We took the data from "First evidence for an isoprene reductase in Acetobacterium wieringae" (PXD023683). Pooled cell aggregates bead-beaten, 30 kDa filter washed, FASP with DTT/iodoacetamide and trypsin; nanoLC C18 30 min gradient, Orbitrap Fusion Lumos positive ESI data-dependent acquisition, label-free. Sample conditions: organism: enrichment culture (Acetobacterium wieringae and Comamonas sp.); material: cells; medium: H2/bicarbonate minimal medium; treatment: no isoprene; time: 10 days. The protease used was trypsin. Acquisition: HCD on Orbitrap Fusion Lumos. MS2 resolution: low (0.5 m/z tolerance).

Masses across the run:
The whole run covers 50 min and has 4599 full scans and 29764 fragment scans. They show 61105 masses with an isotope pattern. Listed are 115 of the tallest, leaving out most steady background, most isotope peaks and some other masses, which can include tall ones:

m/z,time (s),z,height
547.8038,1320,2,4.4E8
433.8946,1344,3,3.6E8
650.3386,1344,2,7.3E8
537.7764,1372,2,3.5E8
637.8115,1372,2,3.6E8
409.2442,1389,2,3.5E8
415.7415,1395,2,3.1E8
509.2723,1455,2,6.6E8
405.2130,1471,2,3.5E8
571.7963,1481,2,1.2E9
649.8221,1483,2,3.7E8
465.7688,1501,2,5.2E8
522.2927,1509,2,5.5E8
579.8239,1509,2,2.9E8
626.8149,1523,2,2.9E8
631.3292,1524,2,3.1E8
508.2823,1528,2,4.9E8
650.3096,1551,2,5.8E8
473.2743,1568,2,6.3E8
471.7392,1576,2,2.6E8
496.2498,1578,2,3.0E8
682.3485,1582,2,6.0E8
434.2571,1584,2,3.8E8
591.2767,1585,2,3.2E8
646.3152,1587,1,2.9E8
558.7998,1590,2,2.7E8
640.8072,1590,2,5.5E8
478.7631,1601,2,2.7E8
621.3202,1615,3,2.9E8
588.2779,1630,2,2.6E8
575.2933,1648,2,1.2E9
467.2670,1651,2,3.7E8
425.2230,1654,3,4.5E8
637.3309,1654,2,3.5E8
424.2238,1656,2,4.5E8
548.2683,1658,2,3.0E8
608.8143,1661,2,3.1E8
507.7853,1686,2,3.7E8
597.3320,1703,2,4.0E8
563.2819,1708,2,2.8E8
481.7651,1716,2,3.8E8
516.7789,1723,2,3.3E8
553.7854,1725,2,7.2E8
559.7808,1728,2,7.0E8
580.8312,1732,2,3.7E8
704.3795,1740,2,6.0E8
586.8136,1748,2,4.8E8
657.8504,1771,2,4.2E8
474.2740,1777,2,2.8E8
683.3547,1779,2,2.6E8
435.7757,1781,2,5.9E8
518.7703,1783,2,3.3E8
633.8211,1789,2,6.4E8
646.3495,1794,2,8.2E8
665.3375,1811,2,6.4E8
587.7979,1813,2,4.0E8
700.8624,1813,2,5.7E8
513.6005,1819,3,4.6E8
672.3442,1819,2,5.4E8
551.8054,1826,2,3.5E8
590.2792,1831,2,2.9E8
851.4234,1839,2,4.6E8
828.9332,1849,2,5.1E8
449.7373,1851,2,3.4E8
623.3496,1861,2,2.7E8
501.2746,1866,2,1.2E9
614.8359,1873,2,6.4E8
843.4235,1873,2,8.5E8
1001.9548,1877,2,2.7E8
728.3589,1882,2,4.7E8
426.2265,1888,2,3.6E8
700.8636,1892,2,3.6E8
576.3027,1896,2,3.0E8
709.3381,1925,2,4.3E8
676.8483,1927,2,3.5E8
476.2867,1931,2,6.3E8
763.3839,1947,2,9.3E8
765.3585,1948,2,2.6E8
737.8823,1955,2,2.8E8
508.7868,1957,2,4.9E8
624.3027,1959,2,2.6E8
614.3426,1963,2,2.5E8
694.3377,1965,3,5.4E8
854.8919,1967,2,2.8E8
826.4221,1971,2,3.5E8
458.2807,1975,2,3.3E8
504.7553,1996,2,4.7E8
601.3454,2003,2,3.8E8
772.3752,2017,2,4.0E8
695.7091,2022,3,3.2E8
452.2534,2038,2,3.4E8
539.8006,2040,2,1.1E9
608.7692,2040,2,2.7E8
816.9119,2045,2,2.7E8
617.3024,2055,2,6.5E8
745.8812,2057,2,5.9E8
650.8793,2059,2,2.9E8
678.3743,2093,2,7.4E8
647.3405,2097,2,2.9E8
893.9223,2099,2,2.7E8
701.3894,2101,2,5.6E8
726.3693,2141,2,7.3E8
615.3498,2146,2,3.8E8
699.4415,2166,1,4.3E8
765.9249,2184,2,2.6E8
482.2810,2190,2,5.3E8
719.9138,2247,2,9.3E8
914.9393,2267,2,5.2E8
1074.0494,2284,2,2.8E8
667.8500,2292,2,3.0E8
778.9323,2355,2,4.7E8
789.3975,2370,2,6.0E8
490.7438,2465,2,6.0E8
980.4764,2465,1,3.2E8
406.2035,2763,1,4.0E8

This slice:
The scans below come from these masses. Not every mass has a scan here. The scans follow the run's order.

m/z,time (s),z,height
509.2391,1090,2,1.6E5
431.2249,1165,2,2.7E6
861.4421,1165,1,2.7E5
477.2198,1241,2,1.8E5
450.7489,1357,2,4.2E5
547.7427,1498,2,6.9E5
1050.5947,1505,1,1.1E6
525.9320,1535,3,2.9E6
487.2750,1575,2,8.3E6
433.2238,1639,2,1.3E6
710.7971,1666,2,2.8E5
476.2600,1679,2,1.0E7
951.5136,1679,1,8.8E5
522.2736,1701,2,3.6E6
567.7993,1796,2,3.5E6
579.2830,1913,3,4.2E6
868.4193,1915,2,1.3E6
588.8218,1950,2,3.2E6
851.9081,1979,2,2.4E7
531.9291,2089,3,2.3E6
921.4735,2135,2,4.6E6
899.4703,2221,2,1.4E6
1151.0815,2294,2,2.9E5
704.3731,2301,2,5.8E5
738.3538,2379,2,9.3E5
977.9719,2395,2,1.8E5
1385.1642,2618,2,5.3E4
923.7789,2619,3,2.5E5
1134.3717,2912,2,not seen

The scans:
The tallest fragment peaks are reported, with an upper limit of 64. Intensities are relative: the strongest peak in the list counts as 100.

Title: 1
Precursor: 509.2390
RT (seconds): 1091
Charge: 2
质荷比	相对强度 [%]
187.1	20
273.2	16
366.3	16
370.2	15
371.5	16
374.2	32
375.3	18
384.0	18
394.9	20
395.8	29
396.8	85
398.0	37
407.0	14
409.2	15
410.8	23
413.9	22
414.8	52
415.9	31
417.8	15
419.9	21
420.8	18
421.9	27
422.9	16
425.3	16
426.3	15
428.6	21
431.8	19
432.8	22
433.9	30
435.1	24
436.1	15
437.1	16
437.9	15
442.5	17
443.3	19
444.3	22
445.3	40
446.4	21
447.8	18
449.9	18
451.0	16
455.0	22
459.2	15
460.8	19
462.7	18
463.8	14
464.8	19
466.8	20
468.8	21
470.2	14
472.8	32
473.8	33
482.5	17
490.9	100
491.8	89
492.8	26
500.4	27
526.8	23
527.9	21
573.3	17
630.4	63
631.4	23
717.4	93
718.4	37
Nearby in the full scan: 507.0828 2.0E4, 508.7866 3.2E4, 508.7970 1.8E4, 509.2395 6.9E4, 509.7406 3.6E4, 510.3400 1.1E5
Sequence: GGGESGQAGAAR
How sure: 0.90
Identified fragments: 374.2 = y4, 445.3 = y5 +A, 573.3 = y6 +Q, 630.4 = y7 +G, 717.4 = y8 +S, 370.2 = b5-H2O, 273.2 = a4, 500.4 = p-H2O++, 631.4 = y7 iso1, 718.4 = y8 iso1

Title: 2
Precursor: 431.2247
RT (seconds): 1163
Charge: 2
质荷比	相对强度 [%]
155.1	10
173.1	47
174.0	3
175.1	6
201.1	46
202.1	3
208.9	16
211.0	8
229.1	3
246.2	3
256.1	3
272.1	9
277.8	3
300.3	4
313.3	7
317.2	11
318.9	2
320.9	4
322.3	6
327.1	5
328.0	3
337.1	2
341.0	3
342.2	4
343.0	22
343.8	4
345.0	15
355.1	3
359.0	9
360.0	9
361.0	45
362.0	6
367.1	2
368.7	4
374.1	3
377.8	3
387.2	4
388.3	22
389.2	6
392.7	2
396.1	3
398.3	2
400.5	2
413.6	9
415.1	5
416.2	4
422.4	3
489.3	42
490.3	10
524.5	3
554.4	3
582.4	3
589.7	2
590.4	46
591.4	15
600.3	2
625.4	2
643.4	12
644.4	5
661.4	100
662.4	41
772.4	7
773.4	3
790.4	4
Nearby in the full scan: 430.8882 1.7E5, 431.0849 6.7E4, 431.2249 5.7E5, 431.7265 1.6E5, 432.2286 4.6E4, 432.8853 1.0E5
Sequence: AEATTAAAR
How sure: 0.99
Identified fragments: 175.1 = y1 +R, 246.2 = y2 +A, 317.2 = y3 +A, 388.3 = y4 +A, 489.3 = y5 +T, 590.4 = y6 +T, 661.4 = y7 +A, 790.4 = y8 +E, 201.1 = b2 +AE, 272.1 = b3 +A, 229.1 = y2-NH3, 643.4 = y7-H2O, 772.4 = y8-H2O, 355.1 = b4-H2O, 173.1 = a2, 389.2 = y4 iso1, 490.3 = y5 iso1, 591.4 = y6 iso1, 662.4 = y7 iso1

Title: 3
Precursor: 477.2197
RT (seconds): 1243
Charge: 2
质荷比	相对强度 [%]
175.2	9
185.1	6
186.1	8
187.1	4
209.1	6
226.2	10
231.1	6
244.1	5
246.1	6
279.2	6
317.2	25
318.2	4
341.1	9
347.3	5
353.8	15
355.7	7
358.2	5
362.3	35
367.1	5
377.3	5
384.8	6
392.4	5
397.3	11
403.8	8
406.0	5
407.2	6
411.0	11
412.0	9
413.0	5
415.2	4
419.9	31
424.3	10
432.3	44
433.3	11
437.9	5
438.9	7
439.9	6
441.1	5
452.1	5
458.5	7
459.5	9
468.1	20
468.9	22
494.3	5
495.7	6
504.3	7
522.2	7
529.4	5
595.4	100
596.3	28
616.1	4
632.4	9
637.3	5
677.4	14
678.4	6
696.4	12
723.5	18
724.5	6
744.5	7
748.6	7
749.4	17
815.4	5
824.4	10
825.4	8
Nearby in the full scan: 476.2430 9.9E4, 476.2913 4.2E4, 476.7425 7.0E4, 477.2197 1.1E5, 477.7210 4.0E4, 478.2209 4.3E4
Sequence: DDKYDAAR
How sure: 0.99
Identified fragments: 175.2 = y1 +R, 317.2 = y3 +AA, 432.3 = y4 +D, 595.4 = y5 +Y, 723.5 = y6 +K, 362.3 = y6++, 419.9 = y7++ +D, 231.1 = b2 +DD, 637.3 = b5 +KYD, 415.2 = y4-NH3, 411.0 = y7-H2O++, 341.1 = b3-H2O, 504.3 = b4-H2O, 494.3 = a4, 468.1 = p-H2O++, 433.3 = y4 iso1, 596.3 = y5 iso1, 724.5 = y6 iso1

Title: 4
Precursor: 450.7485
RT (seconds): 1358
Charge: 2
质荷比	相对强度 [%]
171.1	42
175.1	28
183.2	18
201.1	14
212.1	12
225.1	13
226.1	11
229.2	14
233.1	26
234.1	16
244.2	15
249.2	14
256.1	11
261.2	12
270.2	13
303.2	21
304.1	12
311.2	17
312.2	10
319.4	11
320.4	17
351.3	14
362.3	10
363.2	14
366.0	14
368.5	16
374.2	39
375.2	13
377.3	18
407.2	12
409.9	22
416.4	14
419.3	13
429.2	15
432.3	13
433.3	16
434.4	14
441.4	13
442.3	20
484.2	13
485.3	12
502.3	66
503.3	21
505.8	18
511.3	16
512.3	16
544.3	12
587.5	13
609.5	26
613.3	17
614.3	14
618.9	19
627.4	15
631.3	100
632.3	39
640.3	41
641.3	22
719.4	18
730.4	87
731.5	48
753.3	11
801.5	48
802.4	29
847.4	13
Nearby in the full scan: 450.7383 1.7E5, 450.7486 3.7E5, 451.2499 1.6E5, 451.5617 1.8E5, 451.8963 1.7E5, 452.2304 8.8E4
Sequence: VAVEQAAGR
How sure: 0.99
Identified fragments: 175.1 = y1 +R, 303.2 = y3 +AG, 374.2 = y4 +A, 502.3 = y5 +Q, 631.3 = y6 +E, 730.4 = y7 +V, 801.5 = y8 +A, 171.1 = b2 +VA, 270.2 = b3 +V, 613.3 = y6-H2O, 375.2 = y4 iso1, 503.3 = y5 iso1, 632.3 = y6 iso1, 731.5 = y7 iso1, 802.4 = y8 iso1

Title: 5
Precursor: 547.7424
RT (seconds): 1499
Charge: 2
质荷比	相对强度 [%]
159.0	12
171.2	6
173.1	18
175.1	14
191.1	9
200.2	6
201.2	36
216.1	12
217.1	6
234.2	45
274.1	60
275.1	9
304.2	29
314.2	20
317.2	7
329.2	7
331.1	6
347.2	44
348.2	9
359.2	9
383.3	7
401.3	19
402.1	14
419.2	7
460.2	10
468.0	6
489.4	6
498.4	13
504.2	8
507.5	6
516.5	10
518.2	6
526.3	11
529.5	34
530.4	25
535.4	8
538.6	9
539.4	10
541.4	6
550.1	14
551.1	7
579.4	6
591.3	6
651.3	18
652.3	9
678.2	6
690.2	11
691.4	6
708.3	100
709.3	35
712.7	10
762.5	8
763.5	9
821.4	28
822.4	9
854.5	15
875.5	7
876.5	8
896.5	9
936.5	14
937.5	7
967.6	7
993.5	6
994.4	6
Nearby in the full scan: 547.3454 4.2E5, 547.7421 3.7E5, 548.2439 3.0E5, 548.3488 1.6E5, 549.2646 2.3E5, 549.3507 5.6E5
Sequence: TGDIGTMDER
How sure: 0.99
Identified fragments: 175.1 = y1 +R, 304.2 = y2 +E, 419.2 = y3 +D, 651.3 = y5 +TM, 708.3 = y6 +G, 821.4 = y7 +I, 936.5 = y8 +D, 993.5 = y9 +G, 159.0 = b2 +TG, 274.1 = b3 +D, 401.3 = y3-H2O, 317.2 = y5-H2O++, 359.2 = a4, 538.6 = p-H2O++, 652.3 = y5 iso1, 709.3 = y6 iso1, 822.4 = y7 iso1, 937.5 = y8 iso1

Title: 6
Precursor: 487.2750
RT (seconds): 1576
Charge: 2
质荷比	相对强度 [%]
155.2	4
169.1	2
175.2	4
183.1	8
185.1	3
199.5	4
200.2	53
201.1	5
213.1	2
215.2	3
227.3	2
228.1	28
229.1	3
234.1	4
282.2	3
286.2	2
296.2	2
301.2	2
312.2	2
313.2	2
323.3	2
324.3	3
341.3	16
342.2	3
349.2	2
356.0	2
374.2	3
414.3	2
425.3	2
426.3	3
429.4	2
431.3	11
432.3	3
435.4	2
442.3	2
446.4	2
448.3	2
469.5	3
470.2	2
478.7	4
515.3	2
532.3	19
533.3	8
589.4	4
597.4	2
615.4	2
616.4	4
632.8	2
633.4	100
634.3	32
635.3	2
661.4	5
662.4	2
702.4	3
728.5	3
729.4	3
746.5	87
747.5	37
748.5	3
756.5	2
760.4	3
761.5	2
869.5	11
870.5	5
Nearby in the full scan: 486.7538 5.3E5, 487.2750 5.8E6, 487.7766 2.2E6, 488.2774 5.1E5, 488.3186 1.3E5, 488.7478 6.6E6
Sequence: NLITTGAQR
How sure: 0.99
Identified fragments: 175.2 = y1 +R, 374.2 = y3 +AQ, 431.3 = y4 +G, 532.3 = y5 +T, 633.4 = y6 +T, 746.5 = y7 +I, 228.1 = b2 +NL, 341.3 = b3 +I, 442.3 = b4 +T, 286.2 = y2-NH3, 615.4 = y6-H2O, 616.4 = y6-NH3, 728.5 = y7-H2O, 729.4 = y7-NH3, 324.3 = b3-NH3, 200.2 = a2, 432.3 = y4 iso1, 533.3 = y5 iso1, 634.3 = y6 iso1, 747.5 = y7 iso1

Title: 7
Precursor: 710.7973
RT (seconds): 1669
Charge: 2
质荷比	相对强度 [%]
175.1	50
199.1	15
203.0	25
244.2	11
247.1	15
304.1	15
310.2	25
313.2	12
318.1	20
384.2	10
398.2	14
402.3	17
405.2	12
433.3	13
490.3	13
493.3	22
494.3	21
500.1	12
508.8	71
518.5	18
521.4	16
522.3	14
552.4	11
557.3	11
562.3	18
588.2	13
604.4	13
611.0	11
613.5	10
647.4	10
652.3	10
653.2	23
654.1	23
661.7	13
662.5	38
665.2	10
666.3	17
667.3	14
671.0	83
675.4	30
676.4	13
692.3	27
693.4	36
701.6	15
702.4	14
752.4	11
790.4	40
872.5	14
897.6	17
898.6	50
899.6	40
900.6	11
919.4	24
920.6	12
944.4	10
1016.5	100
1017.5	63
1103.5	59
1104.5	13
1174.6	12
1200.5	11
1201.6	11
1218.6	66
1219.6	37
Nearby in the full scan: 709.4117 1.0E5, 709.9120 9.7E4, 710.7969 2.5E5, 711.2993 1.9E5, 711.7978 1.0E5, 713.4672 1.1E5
Sequence: AMDSPEDIEEER
How sure: 0.99
Identified fragments: 304.1 = y2 +ER, 433.3 = y3 +E, 562.3 = y4 +E, 675.4 = y5 +I, 790.4 = y6 +D, 919.4 = y7 +E, 1016.5 = y8 +P, 508.8 = y8++, 1103.5 = y9 +S, 552.4 = y9++, 1218.6 = y10 +D, 203.0 = b2 +AM, 318.1 = b3 +D, 405.2 = b4 +S, 1200.5 = y10-H2O, 175.1 = a2 or y1, 676.4 = y5 iso1, 920.6 = y7 iso1, 1017.5 = y8 iso1, 1104.5 = y9 iso1, 1219.6 = y10 iso1

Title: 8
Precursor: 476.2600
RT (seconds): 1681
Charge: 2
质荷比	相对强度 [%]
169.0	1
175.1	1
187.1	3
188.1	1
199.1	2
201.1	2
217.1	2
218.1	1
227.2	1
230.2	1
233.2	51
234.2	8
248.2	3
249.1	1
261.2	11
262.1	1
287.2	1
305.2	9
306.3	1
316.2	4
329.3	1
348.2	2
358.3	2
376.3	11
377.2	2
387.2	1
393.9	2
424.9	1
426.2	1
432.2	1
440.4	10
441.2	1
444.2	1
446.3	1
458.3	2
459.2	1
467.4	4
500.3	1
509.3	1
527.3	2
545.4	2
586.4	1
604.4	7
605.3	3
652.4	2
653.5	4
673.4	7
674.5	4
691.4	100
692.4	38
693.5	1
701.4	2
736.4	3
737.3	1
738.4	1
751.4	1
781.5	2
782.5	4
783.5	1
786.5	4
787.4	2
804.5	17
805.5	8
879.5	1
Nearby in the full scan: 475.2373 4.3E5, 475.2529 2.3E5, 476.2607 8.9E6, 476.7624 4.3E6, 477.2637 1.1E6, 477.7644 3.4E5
Sequence: FLSEVAGTK
How sure: 0.99
Identified fragments: 248.2 = y2 +TK, 305.2 = y3 +G, 376.3 = y4 +A, 604.4 = y6 +EV, 691.4 = y7 +S, 804.5 = y8 +L, 261.2 = b2 +FL, 805.5 = b8, 458.3 = y5-NH3, 673.4 = y7-H2O, 786.5 = y8-H2O, 233.2 = a2, 467.4 = p-H2O++, 377.2 = y4 iso1, 605.3 = y6 iso1, 674.5 = y7-H2O iso1, 692.4 = y7 iso1

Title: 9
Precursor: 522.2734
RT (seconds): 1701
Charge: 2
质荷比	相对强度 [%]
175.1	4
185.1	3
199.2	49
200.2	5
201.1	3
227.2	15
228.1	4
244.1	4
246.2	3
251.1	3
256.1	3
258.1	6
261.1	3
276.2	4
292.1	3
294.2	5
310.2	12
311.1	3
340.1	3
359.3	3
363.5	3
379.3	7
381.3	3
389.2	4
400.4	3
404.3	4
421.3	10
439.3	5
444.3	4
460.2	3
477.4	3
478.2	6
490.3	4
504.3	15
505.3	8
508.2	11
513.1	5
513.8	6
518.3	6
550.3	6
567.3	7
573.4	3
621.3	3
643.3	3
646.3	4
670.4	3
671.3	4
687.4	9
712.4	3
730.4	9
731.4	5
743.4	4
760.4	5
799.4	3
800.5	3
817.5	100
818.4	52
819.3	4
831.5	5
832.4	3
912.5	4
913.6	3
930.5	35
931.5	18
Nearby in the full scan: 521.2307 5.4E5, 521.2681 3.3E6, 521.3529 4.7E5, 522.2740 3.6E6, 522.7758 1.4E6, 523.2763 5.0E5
Sequence: ILSYQEYK
How sure: 0.95
Identified fragments: 310.2 = y2 +YK, 439.3 = y3 +E, 567.3 = y4 +Q, 730.4 = y5 +Y, 817.5 = y6 +S, 930.5 = y7 +L, 227.2 = b2 +IL, 477.4 = b4 +SY, 421.3 = y3-H2O, 550.3 = y4-NH3, 712.4 = y5-H2O, 799.4 = y6-H2O, 800.5 = y6-NH3, 912.5 = y7-H2O, 199.2 = a2, 731.4 = y5 iso1, 818.4 = y6 iso1, 931.5 = y7 iso1

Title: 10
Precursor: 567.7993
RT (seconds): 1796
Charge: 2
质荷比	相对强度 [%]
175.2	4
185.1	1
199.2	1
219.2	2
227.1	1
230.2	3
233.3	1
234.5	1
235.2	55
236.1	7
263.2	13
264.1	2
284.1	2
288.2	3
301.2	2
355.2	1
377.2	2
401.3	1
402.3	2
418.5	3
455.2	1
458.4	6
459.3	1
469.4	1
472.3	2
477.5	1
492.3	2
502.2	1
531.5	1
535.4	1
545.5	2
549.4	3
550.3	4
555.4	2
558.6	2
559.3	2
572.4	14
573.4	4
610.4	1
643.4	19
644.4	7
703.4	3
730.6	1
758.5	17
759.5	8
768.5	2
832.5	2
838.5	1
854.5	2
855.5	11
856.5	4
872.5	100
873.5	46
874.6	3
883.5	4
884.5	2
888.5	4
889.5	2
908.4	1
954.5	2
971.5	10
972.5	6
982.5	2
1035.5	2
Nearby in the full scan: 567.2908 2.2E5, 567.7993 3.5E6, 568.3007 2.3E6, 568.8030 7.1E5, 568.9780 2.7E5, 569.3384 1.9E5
Sequence: YVNDANGLLR
How sure: 0.99
Identified fragments: 175.2 = y1 +R, 288.2 = y2 +L, 458.4 = y4 +GL, 572.4 = y5 +N, 643.4 = y6 +A, 758.5 = y7 +D, 872.5 = y8 +N, 971.5 = y9 +V, 263.2 = b2 +YV, 377.2 = b3 +N, 492.3 = b4 +D, 854.5 = y8-H2O, 855.5 = y8-NH3, 954.5 = y9-NH3, 235.2 = a2, 459.3 = y4 iso1, 573.4 = y5 iso1, 644.4 = y6 iso1, 759.5 = y7 iso1, 856.5 = y8-NH3 iso1, 873.5 = y8 iso1, 972.5 = y9 iso1

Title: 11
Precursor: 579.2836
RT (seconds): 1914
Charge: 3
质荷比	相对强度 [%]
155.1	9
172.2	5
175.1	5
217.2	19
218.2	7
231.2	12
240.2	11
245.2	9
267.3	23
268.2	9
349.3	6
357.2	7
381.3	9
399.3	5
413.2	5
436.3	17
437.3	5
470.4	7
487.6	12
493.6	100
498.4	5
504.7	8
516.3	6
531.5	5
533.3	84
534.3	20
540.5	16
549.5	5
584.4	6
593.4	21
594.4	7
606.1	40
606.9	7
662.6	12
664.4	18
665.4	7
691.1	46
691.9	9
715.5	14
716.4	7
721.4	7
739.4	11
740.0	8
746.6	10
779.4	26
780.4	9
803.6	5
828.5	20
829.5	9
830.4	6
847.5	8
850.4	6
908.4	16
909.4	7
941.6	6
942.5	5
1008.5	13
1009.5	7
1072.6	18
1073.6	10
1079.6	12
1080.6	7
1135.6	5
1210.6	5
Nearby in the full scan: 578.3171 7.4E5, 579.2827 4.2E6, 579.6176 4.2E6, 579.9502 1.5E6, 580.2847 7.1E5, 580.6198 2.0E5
Sequence: MLDKLNIEDMPSSSR
How sure: 0.99
Identified fragments: 349.3 = y3 +SSR, 436.3 = y4 +S, 533.3 = y5 +P, 267.3 = y5++, 664.4 = y6 +M, 779.4 = y7 +D, 908.4 = y8 +E, 1135.6 = y10 +NI, 746.6 = y13++ +DKL, 245.2 = b2 +ML, 715.5 = b6, 828.5 = b7 +I, 1072.6 = b9 +ED, 516.3 = y5-NH3, 381.3 = y7-H2O++, 584.4 = b5-NH3, 593.4 = b10-H2O++, 217.2 = a2, 437.3 = y4 iso1, 534.3 = y5 iso1, 665.4 = y6 iso1, 716.4 = b6 iso1, 780.4 = y7 iso1, 829.5 = b7 iso1, 909.4 = y8 iso1, 1073.6 = b9 iso1

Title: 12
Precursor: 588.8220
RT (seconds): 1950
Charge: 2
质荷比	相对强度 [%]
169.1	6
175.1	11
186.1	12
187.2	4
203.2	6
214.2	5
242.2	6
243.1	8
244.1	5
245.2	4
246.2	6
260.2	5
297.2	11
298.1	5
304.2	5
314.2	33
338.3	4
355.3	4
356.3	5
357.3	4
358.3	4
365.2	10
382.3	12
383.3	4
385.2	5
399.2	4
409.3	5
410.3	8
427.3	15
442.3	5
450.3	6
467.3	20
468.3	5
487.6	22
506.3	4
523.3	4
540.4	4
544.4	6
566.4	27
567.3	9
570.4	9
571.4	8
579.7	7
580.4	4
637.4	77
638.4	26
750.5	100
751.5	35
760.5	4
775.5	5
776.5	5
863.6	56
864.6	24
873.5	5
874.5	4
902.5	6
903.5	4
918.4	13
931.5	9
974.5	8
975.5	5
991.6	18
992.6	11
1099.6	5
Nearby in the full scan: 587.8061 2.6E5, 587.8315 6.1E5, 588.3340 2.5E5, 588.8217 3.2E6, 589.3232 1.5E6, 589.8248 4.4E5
Sequence: ANQLLAVYER
How sure: 0.99
Identified fragments: 175.1 = y1 +R, 304.2 = y2 +E, 467.3 = y3 +Y, 566.4 = y4 +V, 637.4 = y5 +A, 750.5 = y6 +L, 863.6 = y7 +L, 991.6 = y8 +Q, 186.1 = b2 +AN, 314.2 = b3 +Q, 427.3 = b4 +L, 540.4 = b5 +L, 873.5 = b8 +AVY, 450.3 = y3-NH3, 487.6 = y8-H2O++, 169.1 = b2-NH3, 297.2 = b3-NH3, 409.3 = b4-H2O, 410.3 = b4-NH3, 523.3 = b5-NH3, 399.2 = a4, 468.3 = y3 iso1, 567.3 = y4 iso1, 638.4 = y5 iso1, 751.5 = y6 iso1, 864.6 = y7 iso1, 992.6 = y8 iso1

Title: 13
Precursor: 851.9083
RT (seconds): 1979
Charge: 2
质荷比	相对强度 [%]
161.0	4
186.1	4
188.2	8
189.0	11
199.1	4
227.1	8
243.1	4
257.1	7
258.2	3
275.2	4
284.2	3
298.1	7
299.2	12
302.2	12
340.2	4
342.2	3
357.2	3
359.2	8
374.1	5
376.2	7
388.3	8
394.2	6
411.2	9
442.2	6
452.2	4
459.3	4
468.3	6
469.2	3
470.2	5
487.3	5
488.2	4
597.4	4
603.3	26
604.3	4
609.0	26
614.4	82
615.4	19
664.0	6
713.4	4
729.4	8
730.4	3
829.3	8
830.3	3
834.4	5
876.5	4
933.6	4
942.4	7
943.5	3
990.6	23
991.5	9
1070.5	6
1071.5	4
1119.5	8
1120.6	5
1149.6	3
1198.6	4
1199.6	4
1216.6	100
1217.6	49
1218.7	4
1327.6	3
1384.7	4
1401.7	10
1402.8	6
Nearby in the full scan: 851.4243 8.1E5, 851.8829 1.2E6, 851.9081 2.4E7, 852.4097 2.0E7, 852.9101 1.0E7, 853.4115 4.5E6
Sequence: GMIGQPEGGFDPELQK
How sure: 0.99
Identified fragments: 275.2 = y2 +QK, 388.3 = y3 +L, 614.4 = y5 +PE, 729.4 = y6 +D, 876.5 = y7 +F, 933.6 = y8 +G, 990.6 = y9 +G, 1119.5 = y10 +E, 1216.6 = y11 +P, 609.0 = y11++, 1401.7 = y13 +GQ, 189.0 = b2 +GM, 302.2 = b3 +I, 359.2 = b4 +G, 487.3 = b5 +Q, 713.4 = b7 +PE, 257.1 = y2-H2O, 597.4 = y5-NH3, 1198.6 = y11-H2O, 1327.6 = y12-NH3, 1384.7 = y13-NH3, 284.2 = b3-H2O, 470.2 = b5-NH3, 161.0 = a2, 459.3 = a5, 615.4 = y5 iso1, 730.4 = y6 iso1, 991.5 = y9 iso1, 1120.6 = y10 iso1, 1217.6 = y11 iso1, 1402.8 = y13 iso1

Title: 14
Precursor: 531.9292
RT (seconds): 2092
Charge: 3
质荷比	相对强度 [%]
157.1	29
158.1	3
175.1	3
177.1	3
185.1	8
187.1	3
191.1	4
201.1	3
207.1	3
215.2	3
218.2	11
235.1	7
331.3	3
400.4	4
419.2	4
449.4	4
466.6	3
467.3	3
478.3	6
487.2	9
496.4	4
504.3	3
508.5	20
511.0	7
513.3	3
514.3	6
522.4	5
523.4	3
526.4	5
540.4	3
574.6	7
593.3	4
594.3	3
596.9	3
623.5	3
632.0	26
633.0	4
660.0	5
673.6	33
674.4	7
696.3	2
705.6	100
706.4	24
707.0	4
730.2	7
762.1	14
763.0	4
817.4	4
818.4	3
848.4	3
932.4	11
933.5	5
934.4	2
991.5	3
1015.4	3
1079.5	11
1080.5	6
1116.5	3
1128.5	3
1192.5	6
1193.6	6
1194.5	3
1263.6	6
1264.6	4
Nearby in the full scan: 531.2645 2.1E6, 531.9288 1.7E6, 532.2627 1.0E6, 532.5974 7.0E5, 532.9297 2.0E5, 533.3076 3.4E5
Sequence: ALM(ox)DRPWDDFIAK
How sure: 0.99
Identified fragments: 218.2 = y2 +AK, 331.3 = y3 +I, 478.3 = y4 +F, 593.3 = y5 +D, 991.5 = y8 +PWD, 496.4 = y8++, 574.6 = y9++ +R, 632.0 = y10++ +D, 705.6 = y11++ +M(ox), 762.1 = y12++ +L, 508.5 = y12+++, 185.1 = b2 +AL, 1116.5 = b9, 1263.6 = b10 +F, 201.1 = y2-NH3, 487.2 = y8-H2O++, 157.1 = a2, 1264.6 = b10 iso1

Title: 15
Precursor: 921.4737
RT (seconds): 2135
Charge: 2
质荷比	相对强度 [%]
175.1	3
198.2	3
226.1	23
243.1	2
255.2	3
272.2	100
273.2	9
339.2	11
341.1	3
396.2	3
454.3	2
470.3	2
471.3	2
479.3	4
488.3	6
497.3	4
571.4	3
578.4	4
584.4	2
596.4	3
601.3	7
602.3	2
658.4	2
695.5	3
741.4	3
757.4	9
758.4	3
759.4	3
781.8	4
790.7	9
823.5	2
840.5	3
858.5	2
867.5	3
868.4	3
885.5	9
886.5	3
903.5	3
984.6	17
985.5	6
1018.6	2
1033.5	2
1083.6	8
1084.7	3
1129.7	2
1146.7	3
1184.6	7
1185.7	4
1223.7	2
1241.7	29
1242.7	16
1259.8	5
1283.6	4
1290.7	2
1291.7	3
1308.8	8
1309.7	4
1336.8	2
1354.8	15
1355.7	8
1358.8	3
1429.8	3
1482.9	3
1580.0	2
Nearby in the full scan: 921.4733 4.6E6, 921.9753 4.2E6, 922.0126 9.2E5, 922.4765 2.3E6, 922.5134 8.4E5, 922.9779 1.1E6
Sequence: FDPQLGTVVQGEIADPR
How sure: 0.99
Identified fragments: 175.1 = y1 +R, 272.2 = y2 +P, 571.4 = y5 +IAD, 757.4 = y7 +GE, 885.5 = y8 +Q, 984.6 = y9 +V, 1083.6 = y10 +V, 1184.6 = y11 +T, 1241.7 = y12 +G, 1354.8 = y13 +L, 1482.9 = y14 +Q, 1580.0 = y15 +P, 790.7 = y15++, 488.3 = b4, 601.3 = b5 +L, 658.4 = b6 +G, 759.4 = b7 +T, 858.5 = b8 +V, 255.2 = y2-NH3, 867.5 = y8-H2O, 1223.7 = y12-H2O, 1336.8 = y13-H2O, 470.3 = b4-H2O, 471.3 = b4-NH3, 584.4 = b5-NH3, 741.4 = b7-H2O, 840.5 = b8-H2O, 602.3 = b5 iso1, 758.4 = y7 iso1, 886.5 = y8 iso1, 985.5 = y9 iso1, 1084.7 = y10 iso1, 1185.7 = y11 iso1, 1242.7 = y12 iso1, 1355.7 = y13 iso1

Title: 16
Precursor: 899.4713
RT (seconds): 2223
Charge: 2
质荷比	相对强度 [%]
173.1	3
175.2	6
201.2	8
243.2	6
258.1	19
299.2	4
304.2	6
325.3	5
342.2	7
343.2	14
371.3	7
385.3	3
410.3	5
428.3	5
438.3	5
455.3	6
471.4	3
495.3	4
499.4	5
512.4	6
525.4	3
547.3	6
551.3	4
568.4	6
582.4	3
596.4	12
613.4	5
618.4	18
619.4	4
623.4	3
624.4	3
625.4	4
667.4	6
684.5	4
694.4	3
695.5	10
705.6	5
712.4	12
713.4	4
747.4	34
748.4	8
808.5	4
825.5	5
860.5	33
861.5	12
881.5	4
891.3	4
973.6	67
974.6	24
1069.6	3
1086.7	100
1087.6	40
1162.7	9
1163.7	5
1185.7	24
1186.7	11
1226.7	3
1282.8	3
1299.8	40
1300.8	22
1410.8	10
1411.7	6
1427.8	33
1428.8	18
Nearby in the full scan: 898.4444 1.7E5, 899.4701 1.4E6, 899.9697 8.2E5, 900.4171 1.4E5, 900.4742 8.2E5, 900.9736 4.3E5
Sequence: AEGIQNVILIEANEER
How sure: 0.99
Identified fragments: 175.2 = y1 +R, 304.2 = y2 +E, 547.3 = y4 +NE, 618.4 = y5 +A, 747.4 = y6 +E, 860.5 = y7 +I, 973.6 = y8 +L, 1086.7 = y9 +I, 1185.7 = y10 +V, 1299.8 = y11 +N, 1427.8 = y12 +Q, 201.2 = b2 +AE, 258.1 = b3 +G, 371.3 = b4 +I, 499.4 = b5 +Q, 613.4 = b6 +N, 712.4 = b7 +V, 825.5 = b8 +I, 1069.6 = y9-NH3, 1282.8 = y11-NH3, 1410.8 = y12-NH3, 596.4 = b6-NH3, 694.4 = b7-H2O, 695.5 = b7-NH3, 808.5 = b8-NH3, 1162.7 = b11-H2O, 173.1 = a2, 343.2 = a4, 471.4 = a5, 684.5 = a7, 619.4 = y5 iso1, 713.4 = b7 iso1, 748.4 = y6 iso1, 861.5 = y7 iso1, 974.6 = y8 iso1, 1087.6 = y9 iso1, 1186.7 = y10 iso1, 1300.8 = y11 iso1, 1411.7 = y12-NH3 iso1, 1428.8 = y12 iso1

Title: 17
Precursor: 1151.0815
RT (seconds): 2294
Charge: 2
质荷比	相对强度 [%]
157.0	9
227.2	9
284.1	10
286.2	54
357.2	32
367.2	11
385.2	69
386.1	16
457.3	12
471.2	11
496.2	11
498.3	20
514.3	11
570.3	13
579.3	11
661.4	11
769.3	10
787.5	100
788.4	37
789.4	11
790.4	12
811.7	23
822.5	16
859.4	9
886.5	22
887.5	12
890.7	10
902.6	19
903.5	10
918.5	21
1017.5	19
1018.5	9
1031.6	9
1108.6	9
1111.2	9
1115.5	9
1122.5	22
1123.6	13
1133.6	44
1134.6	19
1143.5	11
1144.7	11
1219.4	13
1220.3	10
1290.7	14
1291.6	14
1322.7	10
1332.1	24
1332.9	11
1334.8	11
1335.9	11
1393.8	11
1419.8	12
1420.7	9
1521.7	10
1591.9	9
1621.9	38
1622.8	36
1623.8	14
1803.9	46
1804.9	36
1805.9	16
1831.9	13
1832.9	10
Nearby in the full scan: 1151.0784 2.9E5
Sequence: LLGGEPLPMATVGQDGADYLQR
How sure: 0.90
Identified fragments: 579.3 = y4, 822.5 = y7 +GAD, 1122.5 = y10 +GQD, 1322.7 = y12 +TV, 1393.8 = y13 +A, 1621.9 = y15 +PM, 811.7 = y15++, 1831.9 = y17 +PL, 227.2 = b2 +LL, 284.1 = b3 +G, 157.0 = y1-H2O, 286.2 = y2-NH3, 890.7 = b9-H2O, 1123.6 = y10 iso1, 1622.8 = y15 iso1, 1832.9 = y17 iso1

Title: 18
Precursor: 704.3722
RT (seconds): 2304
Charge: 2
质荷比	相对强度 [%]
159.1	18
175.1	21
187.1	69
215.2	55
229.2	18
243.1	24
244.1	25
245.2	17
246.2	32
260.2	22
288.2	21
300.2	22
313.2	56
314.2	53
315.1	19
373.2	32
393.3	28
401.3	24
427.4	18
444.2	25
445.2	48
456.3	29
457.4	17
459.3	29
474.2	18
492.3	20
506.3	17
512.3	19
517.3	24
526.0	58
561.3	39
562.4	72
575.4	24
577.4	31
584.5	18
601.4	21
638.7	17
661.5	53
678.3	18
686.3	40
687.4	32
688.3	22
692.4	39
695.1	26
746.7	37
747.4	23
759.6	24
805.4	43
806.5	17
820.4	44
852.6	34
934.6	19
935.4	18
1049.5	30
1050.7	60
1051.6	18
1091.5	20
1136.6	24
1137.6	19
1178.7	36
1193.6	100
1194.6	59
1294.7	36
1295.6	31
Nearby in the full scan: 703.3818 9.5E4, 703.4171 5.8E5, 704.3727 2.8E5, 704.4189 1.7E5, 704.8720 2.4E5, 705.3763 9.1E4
Sequence: ITGSDELDALFVK
How sure: 0.99
Identified fragments: 246.2 = y2 +VK, 393.3 = y3 +F, 506.3 = y4 +L, 577.4 = y5 +A, 692.4 = y6 +D, 805.4 = y7 +L, 934.6 = y8 +E, 1049.5 = y9 +D, 1136.6 = y10 +S, 1193.6 = y11 +G, 1294.7 = y12 +T, 215.2 = b2 +IT, 474.2 = b5 +GSD, 229.2 = y2-NH3, 456.3 = b5-H2O, 187.1 = a2, 244.1 = a3, 806.5 = y7 iso1, 1137.6 = y10 iso1, 1194.6 = y11 iso1, 1295.6 = y12 iso1

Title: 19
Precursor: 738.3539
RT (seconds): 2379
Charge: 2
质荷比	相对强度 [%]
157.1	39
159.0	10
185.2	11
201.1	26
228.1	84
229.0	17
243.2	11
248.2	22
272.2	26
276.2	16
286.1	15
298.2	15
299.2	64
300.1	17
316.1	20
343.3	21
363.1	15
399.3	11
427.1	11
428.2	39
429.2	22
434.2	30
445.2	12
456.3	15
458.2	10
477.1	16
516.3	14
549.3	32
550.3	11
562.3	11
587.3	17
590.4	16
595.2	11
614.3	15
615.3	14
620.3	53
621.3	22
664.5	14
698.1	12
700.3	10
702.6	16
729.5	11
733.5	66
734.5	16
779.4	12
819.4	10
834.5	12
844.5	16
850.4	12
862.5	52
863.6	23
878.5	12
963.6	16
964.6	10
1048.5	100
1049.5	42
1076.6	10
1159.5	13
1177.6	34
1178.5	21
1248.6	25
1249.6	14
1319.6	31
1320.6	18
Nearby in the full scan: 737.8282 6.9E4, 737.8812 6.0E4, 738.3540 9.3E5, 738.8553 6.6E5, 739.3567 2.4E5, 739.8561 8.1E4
Sequence: (carb)-IAAEWEIADADTK
How sure: 0.90
Identified fragments: 248.2 = y2 +TK, 363.1 = y3 +D, 434.2 = y4 +A, 549.3 = y5 +D, 620.3 = y6 +A, 733.5 = y7 +I, 862.5 = y8 +E, 1048.5 = y9 +W, 1177.6 = y10 +E, 1248.6 = y11 +A, 1319.6 = y12 +A, 157.1 = b1 +(carb)-I, 228.1 = b2 +A, 299.2 = b3 +A, 428.2 = b4 +E, 614.3 = b5 +W, 844.5 = y8-H2O, 1159.5 = y10-H2O, 729.5 = p-H2O++, 159.0 = imm(W), 550.3 = y5 iso1, 621.3 = y6 iso1, 734.5 = y7 iso1, 863.6 = y8 iso1, 1049.5 = y9 iso1, 1178.5 = y10 iso1, 1249.6 = y11 iso1, 1320.6 = y12 iso1

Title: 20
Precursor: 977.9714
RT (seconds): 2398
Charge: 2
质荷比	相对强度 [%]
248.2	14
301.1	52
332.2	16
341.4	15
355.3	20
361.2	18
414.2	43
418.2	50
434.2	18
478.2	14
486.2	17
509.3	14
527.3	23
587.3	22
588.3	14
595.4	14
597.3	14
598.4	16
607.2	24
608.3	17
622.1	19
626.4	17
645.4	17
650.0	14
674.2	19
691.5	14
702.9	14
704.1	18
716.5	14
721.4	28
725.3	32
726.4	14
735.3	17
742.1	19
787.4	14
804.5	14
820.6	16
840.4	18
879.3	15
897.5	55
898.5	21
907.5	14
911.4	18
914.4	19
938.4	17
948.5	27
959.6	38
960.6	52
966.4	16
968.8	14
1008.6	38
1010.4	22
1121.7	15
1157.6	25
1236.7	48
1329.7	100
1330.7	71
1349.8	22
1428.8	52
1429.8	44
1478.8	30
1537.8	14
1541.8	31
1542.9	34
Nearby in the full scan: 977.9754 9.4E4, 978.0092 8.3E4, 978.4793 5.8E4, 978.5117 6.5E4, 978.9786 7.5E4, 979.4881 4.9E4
Sequence: not identified

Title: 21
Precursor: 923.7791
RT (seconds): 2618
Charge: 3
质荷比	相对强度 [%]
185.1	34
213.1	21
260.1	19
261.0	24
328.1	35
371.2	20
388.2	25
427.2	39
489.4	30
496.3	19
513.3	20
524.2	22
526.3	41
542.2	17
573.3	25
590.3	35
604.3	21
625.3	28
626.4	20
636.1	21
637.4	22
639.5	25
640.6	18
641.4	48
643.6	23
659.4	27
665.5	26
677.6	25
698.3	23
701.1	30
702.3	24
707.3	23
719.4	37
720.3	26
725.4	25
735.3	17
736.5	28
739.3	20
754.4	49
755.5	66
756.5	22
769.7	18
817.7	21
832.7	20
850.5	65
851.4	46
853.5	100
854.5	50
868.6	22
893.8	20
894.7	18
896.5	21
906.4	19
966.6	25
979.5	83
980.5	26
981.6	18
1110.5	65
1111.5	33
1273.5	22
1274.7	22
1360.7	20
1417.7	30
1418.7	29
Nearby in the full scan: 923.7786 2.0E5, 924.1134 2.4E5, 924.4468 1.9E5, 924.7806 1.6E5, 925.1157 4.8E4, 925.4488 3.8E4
Sequence: VIDPVTEVIQEEGSYMEMETTQIK
How sure: 0.99
Identified fragments: 260.1 = y2 +IK, 388.2 = y3 +Q, 489.4 = y4 +T, 590.3 = y5 +T, 719.4 = y6 +E, 850.5 = y7 +M, 979.5 = y8 +E, 1110.5 = y9 +M, 1273.5 = y10 +Y, 637.4 = y10++, 1360.7 = y11 +S, 1417.7 = y12 +G, 328.1 = b3 +VID, 524.2 = b5 +PV, 625.3 = b6 +T, 754.4 = b7 +E, 853.5 = b8 +V, 427.2 = b8++, 966.6 = b9 +I, 573.3 = y5-NH3, 736.5 = b7-H2O, 185.1 = a2, 496.3 = a5, 213.1 = b2 or b4++, 851.4 = y7 iso1, 854.5 = b8 iso1, 980.5 = y8 iso1, 1111.5 = y9 iso1, 1418.7 = y12 iso1

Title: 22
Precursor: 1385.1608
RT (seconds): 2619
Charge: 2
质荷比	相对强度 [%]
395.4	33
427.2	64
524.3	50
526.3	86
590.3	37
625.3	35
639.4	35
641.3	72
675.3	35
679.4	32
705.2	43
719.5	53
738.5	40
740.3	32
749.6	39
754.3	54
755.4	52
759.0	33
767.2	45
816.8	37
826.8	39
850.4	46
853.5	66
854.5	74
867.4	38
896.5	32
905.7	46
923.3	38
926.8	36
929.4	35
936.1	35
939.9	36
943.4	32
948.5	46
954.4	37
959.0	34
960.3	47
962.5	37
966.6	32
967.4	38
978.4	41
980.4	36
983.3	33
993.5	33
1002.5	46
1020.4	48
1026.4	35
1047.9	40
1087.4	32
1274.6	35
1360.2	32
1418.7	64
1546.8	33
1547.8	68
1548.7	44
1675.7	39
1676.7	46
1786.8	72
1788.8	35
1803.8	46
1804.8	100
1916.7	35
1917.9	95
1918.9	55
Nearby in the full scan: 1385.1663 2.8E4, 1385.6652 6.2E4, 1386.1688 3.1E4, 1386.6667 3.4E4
The same neutral mass as scan 21, in a different charge state and at about the same time. Shared peaks include scan 21's b5, b6, b7, b8, b9, y5, y6 and y7.
Sequence: VIDPVTEVIQEEGSYMEMETTQIK
How sure: 0.90
Identified fragments: 590.3 = y5, 719.5 = y6 +E, 850.4 = y7 +M, 1546.8 = y13, 1675.7 = y14 +E, 1803.8 = y15 +Q, 959.0 = y16++ +I, 524.3 = b5, 625.3 = b6 +T, 754.3 = b7 +E, 853.5 = b8 +V, 966.6 = b9 +I, 948.5 = b9-H2O, 1676.7 = y14 iso1

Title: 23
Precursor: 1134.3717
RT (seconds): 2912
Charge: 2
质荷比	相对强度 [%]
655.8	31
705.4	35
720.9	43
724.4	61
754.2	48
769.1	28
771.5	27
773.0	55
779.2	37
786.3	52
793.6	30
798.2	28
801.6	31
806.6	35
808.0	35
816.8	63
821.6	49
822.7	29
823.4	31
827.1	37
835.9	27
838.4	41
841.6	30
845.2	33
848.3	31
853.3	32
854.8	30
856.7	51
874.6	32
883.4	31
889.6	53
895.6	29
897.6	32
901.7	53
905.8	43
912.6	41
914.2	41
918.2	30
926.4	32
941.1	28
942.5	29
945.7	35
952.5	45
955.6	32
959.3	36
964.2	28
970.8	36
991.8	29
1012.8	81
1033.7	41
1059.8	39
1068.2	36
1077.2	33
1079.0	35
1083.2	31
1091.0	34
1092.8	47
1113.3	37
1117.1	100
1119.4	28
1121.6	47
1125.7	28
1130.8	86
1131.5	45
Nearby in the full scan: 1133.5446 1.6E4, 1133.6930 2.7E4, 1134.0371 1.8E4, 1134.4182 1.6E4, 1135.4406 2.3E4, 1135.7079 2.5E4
Sequence: unassigned

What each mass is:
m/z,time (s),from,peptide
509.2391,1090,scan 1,GGGESGQAGAAR
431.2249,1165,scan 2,AEATTAAAR
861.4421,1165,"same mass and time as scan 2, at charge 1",AEATTAAAR
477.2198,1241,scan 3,DDKYDAAR
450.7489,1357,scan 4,VAVEQAAGR
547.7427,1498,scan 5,TGDIGTMDER
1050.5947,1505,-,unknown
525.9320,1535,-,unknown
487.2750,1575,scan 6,NLITTGAQR
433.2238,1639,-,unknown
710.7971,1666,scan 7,AMDSPEDIEEER
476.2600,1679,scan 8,FLSEVAGTK
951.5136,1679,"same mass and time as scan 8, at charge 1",FLSEVAGTK
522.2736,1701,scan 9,ILSYQEYK
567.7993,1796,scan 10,YVNDANGLLR
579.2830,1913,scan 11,MLDKLNIEDMPSSSR
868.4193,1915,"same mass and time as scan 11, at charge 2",MLDKLNIEDMPSSSR
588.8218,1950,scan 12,ANQLLAVYER
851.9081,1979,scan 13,GMIGQPEGGFDPELQK
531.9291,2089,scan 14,ALM(ox)DRPWDDFIAK
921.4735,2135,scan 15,FDPQLGTVVQGEIADPR
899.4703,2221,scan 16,AEGIQNVILIEANEER
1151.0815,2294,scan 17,LLGGEPLPMATVGQDGADYLQR
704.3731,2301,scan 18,ITGSDELDALFVK
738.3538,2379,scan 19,(carb)-IAAEWEIADADTK
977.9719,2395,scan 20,unknown
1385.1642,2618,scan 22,VIDPVTEVIQEEGSYMEMETTQIK
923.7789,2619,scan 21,VIDPVTEVIQEEGSYMEMETTQIK
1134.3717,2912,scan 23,unknown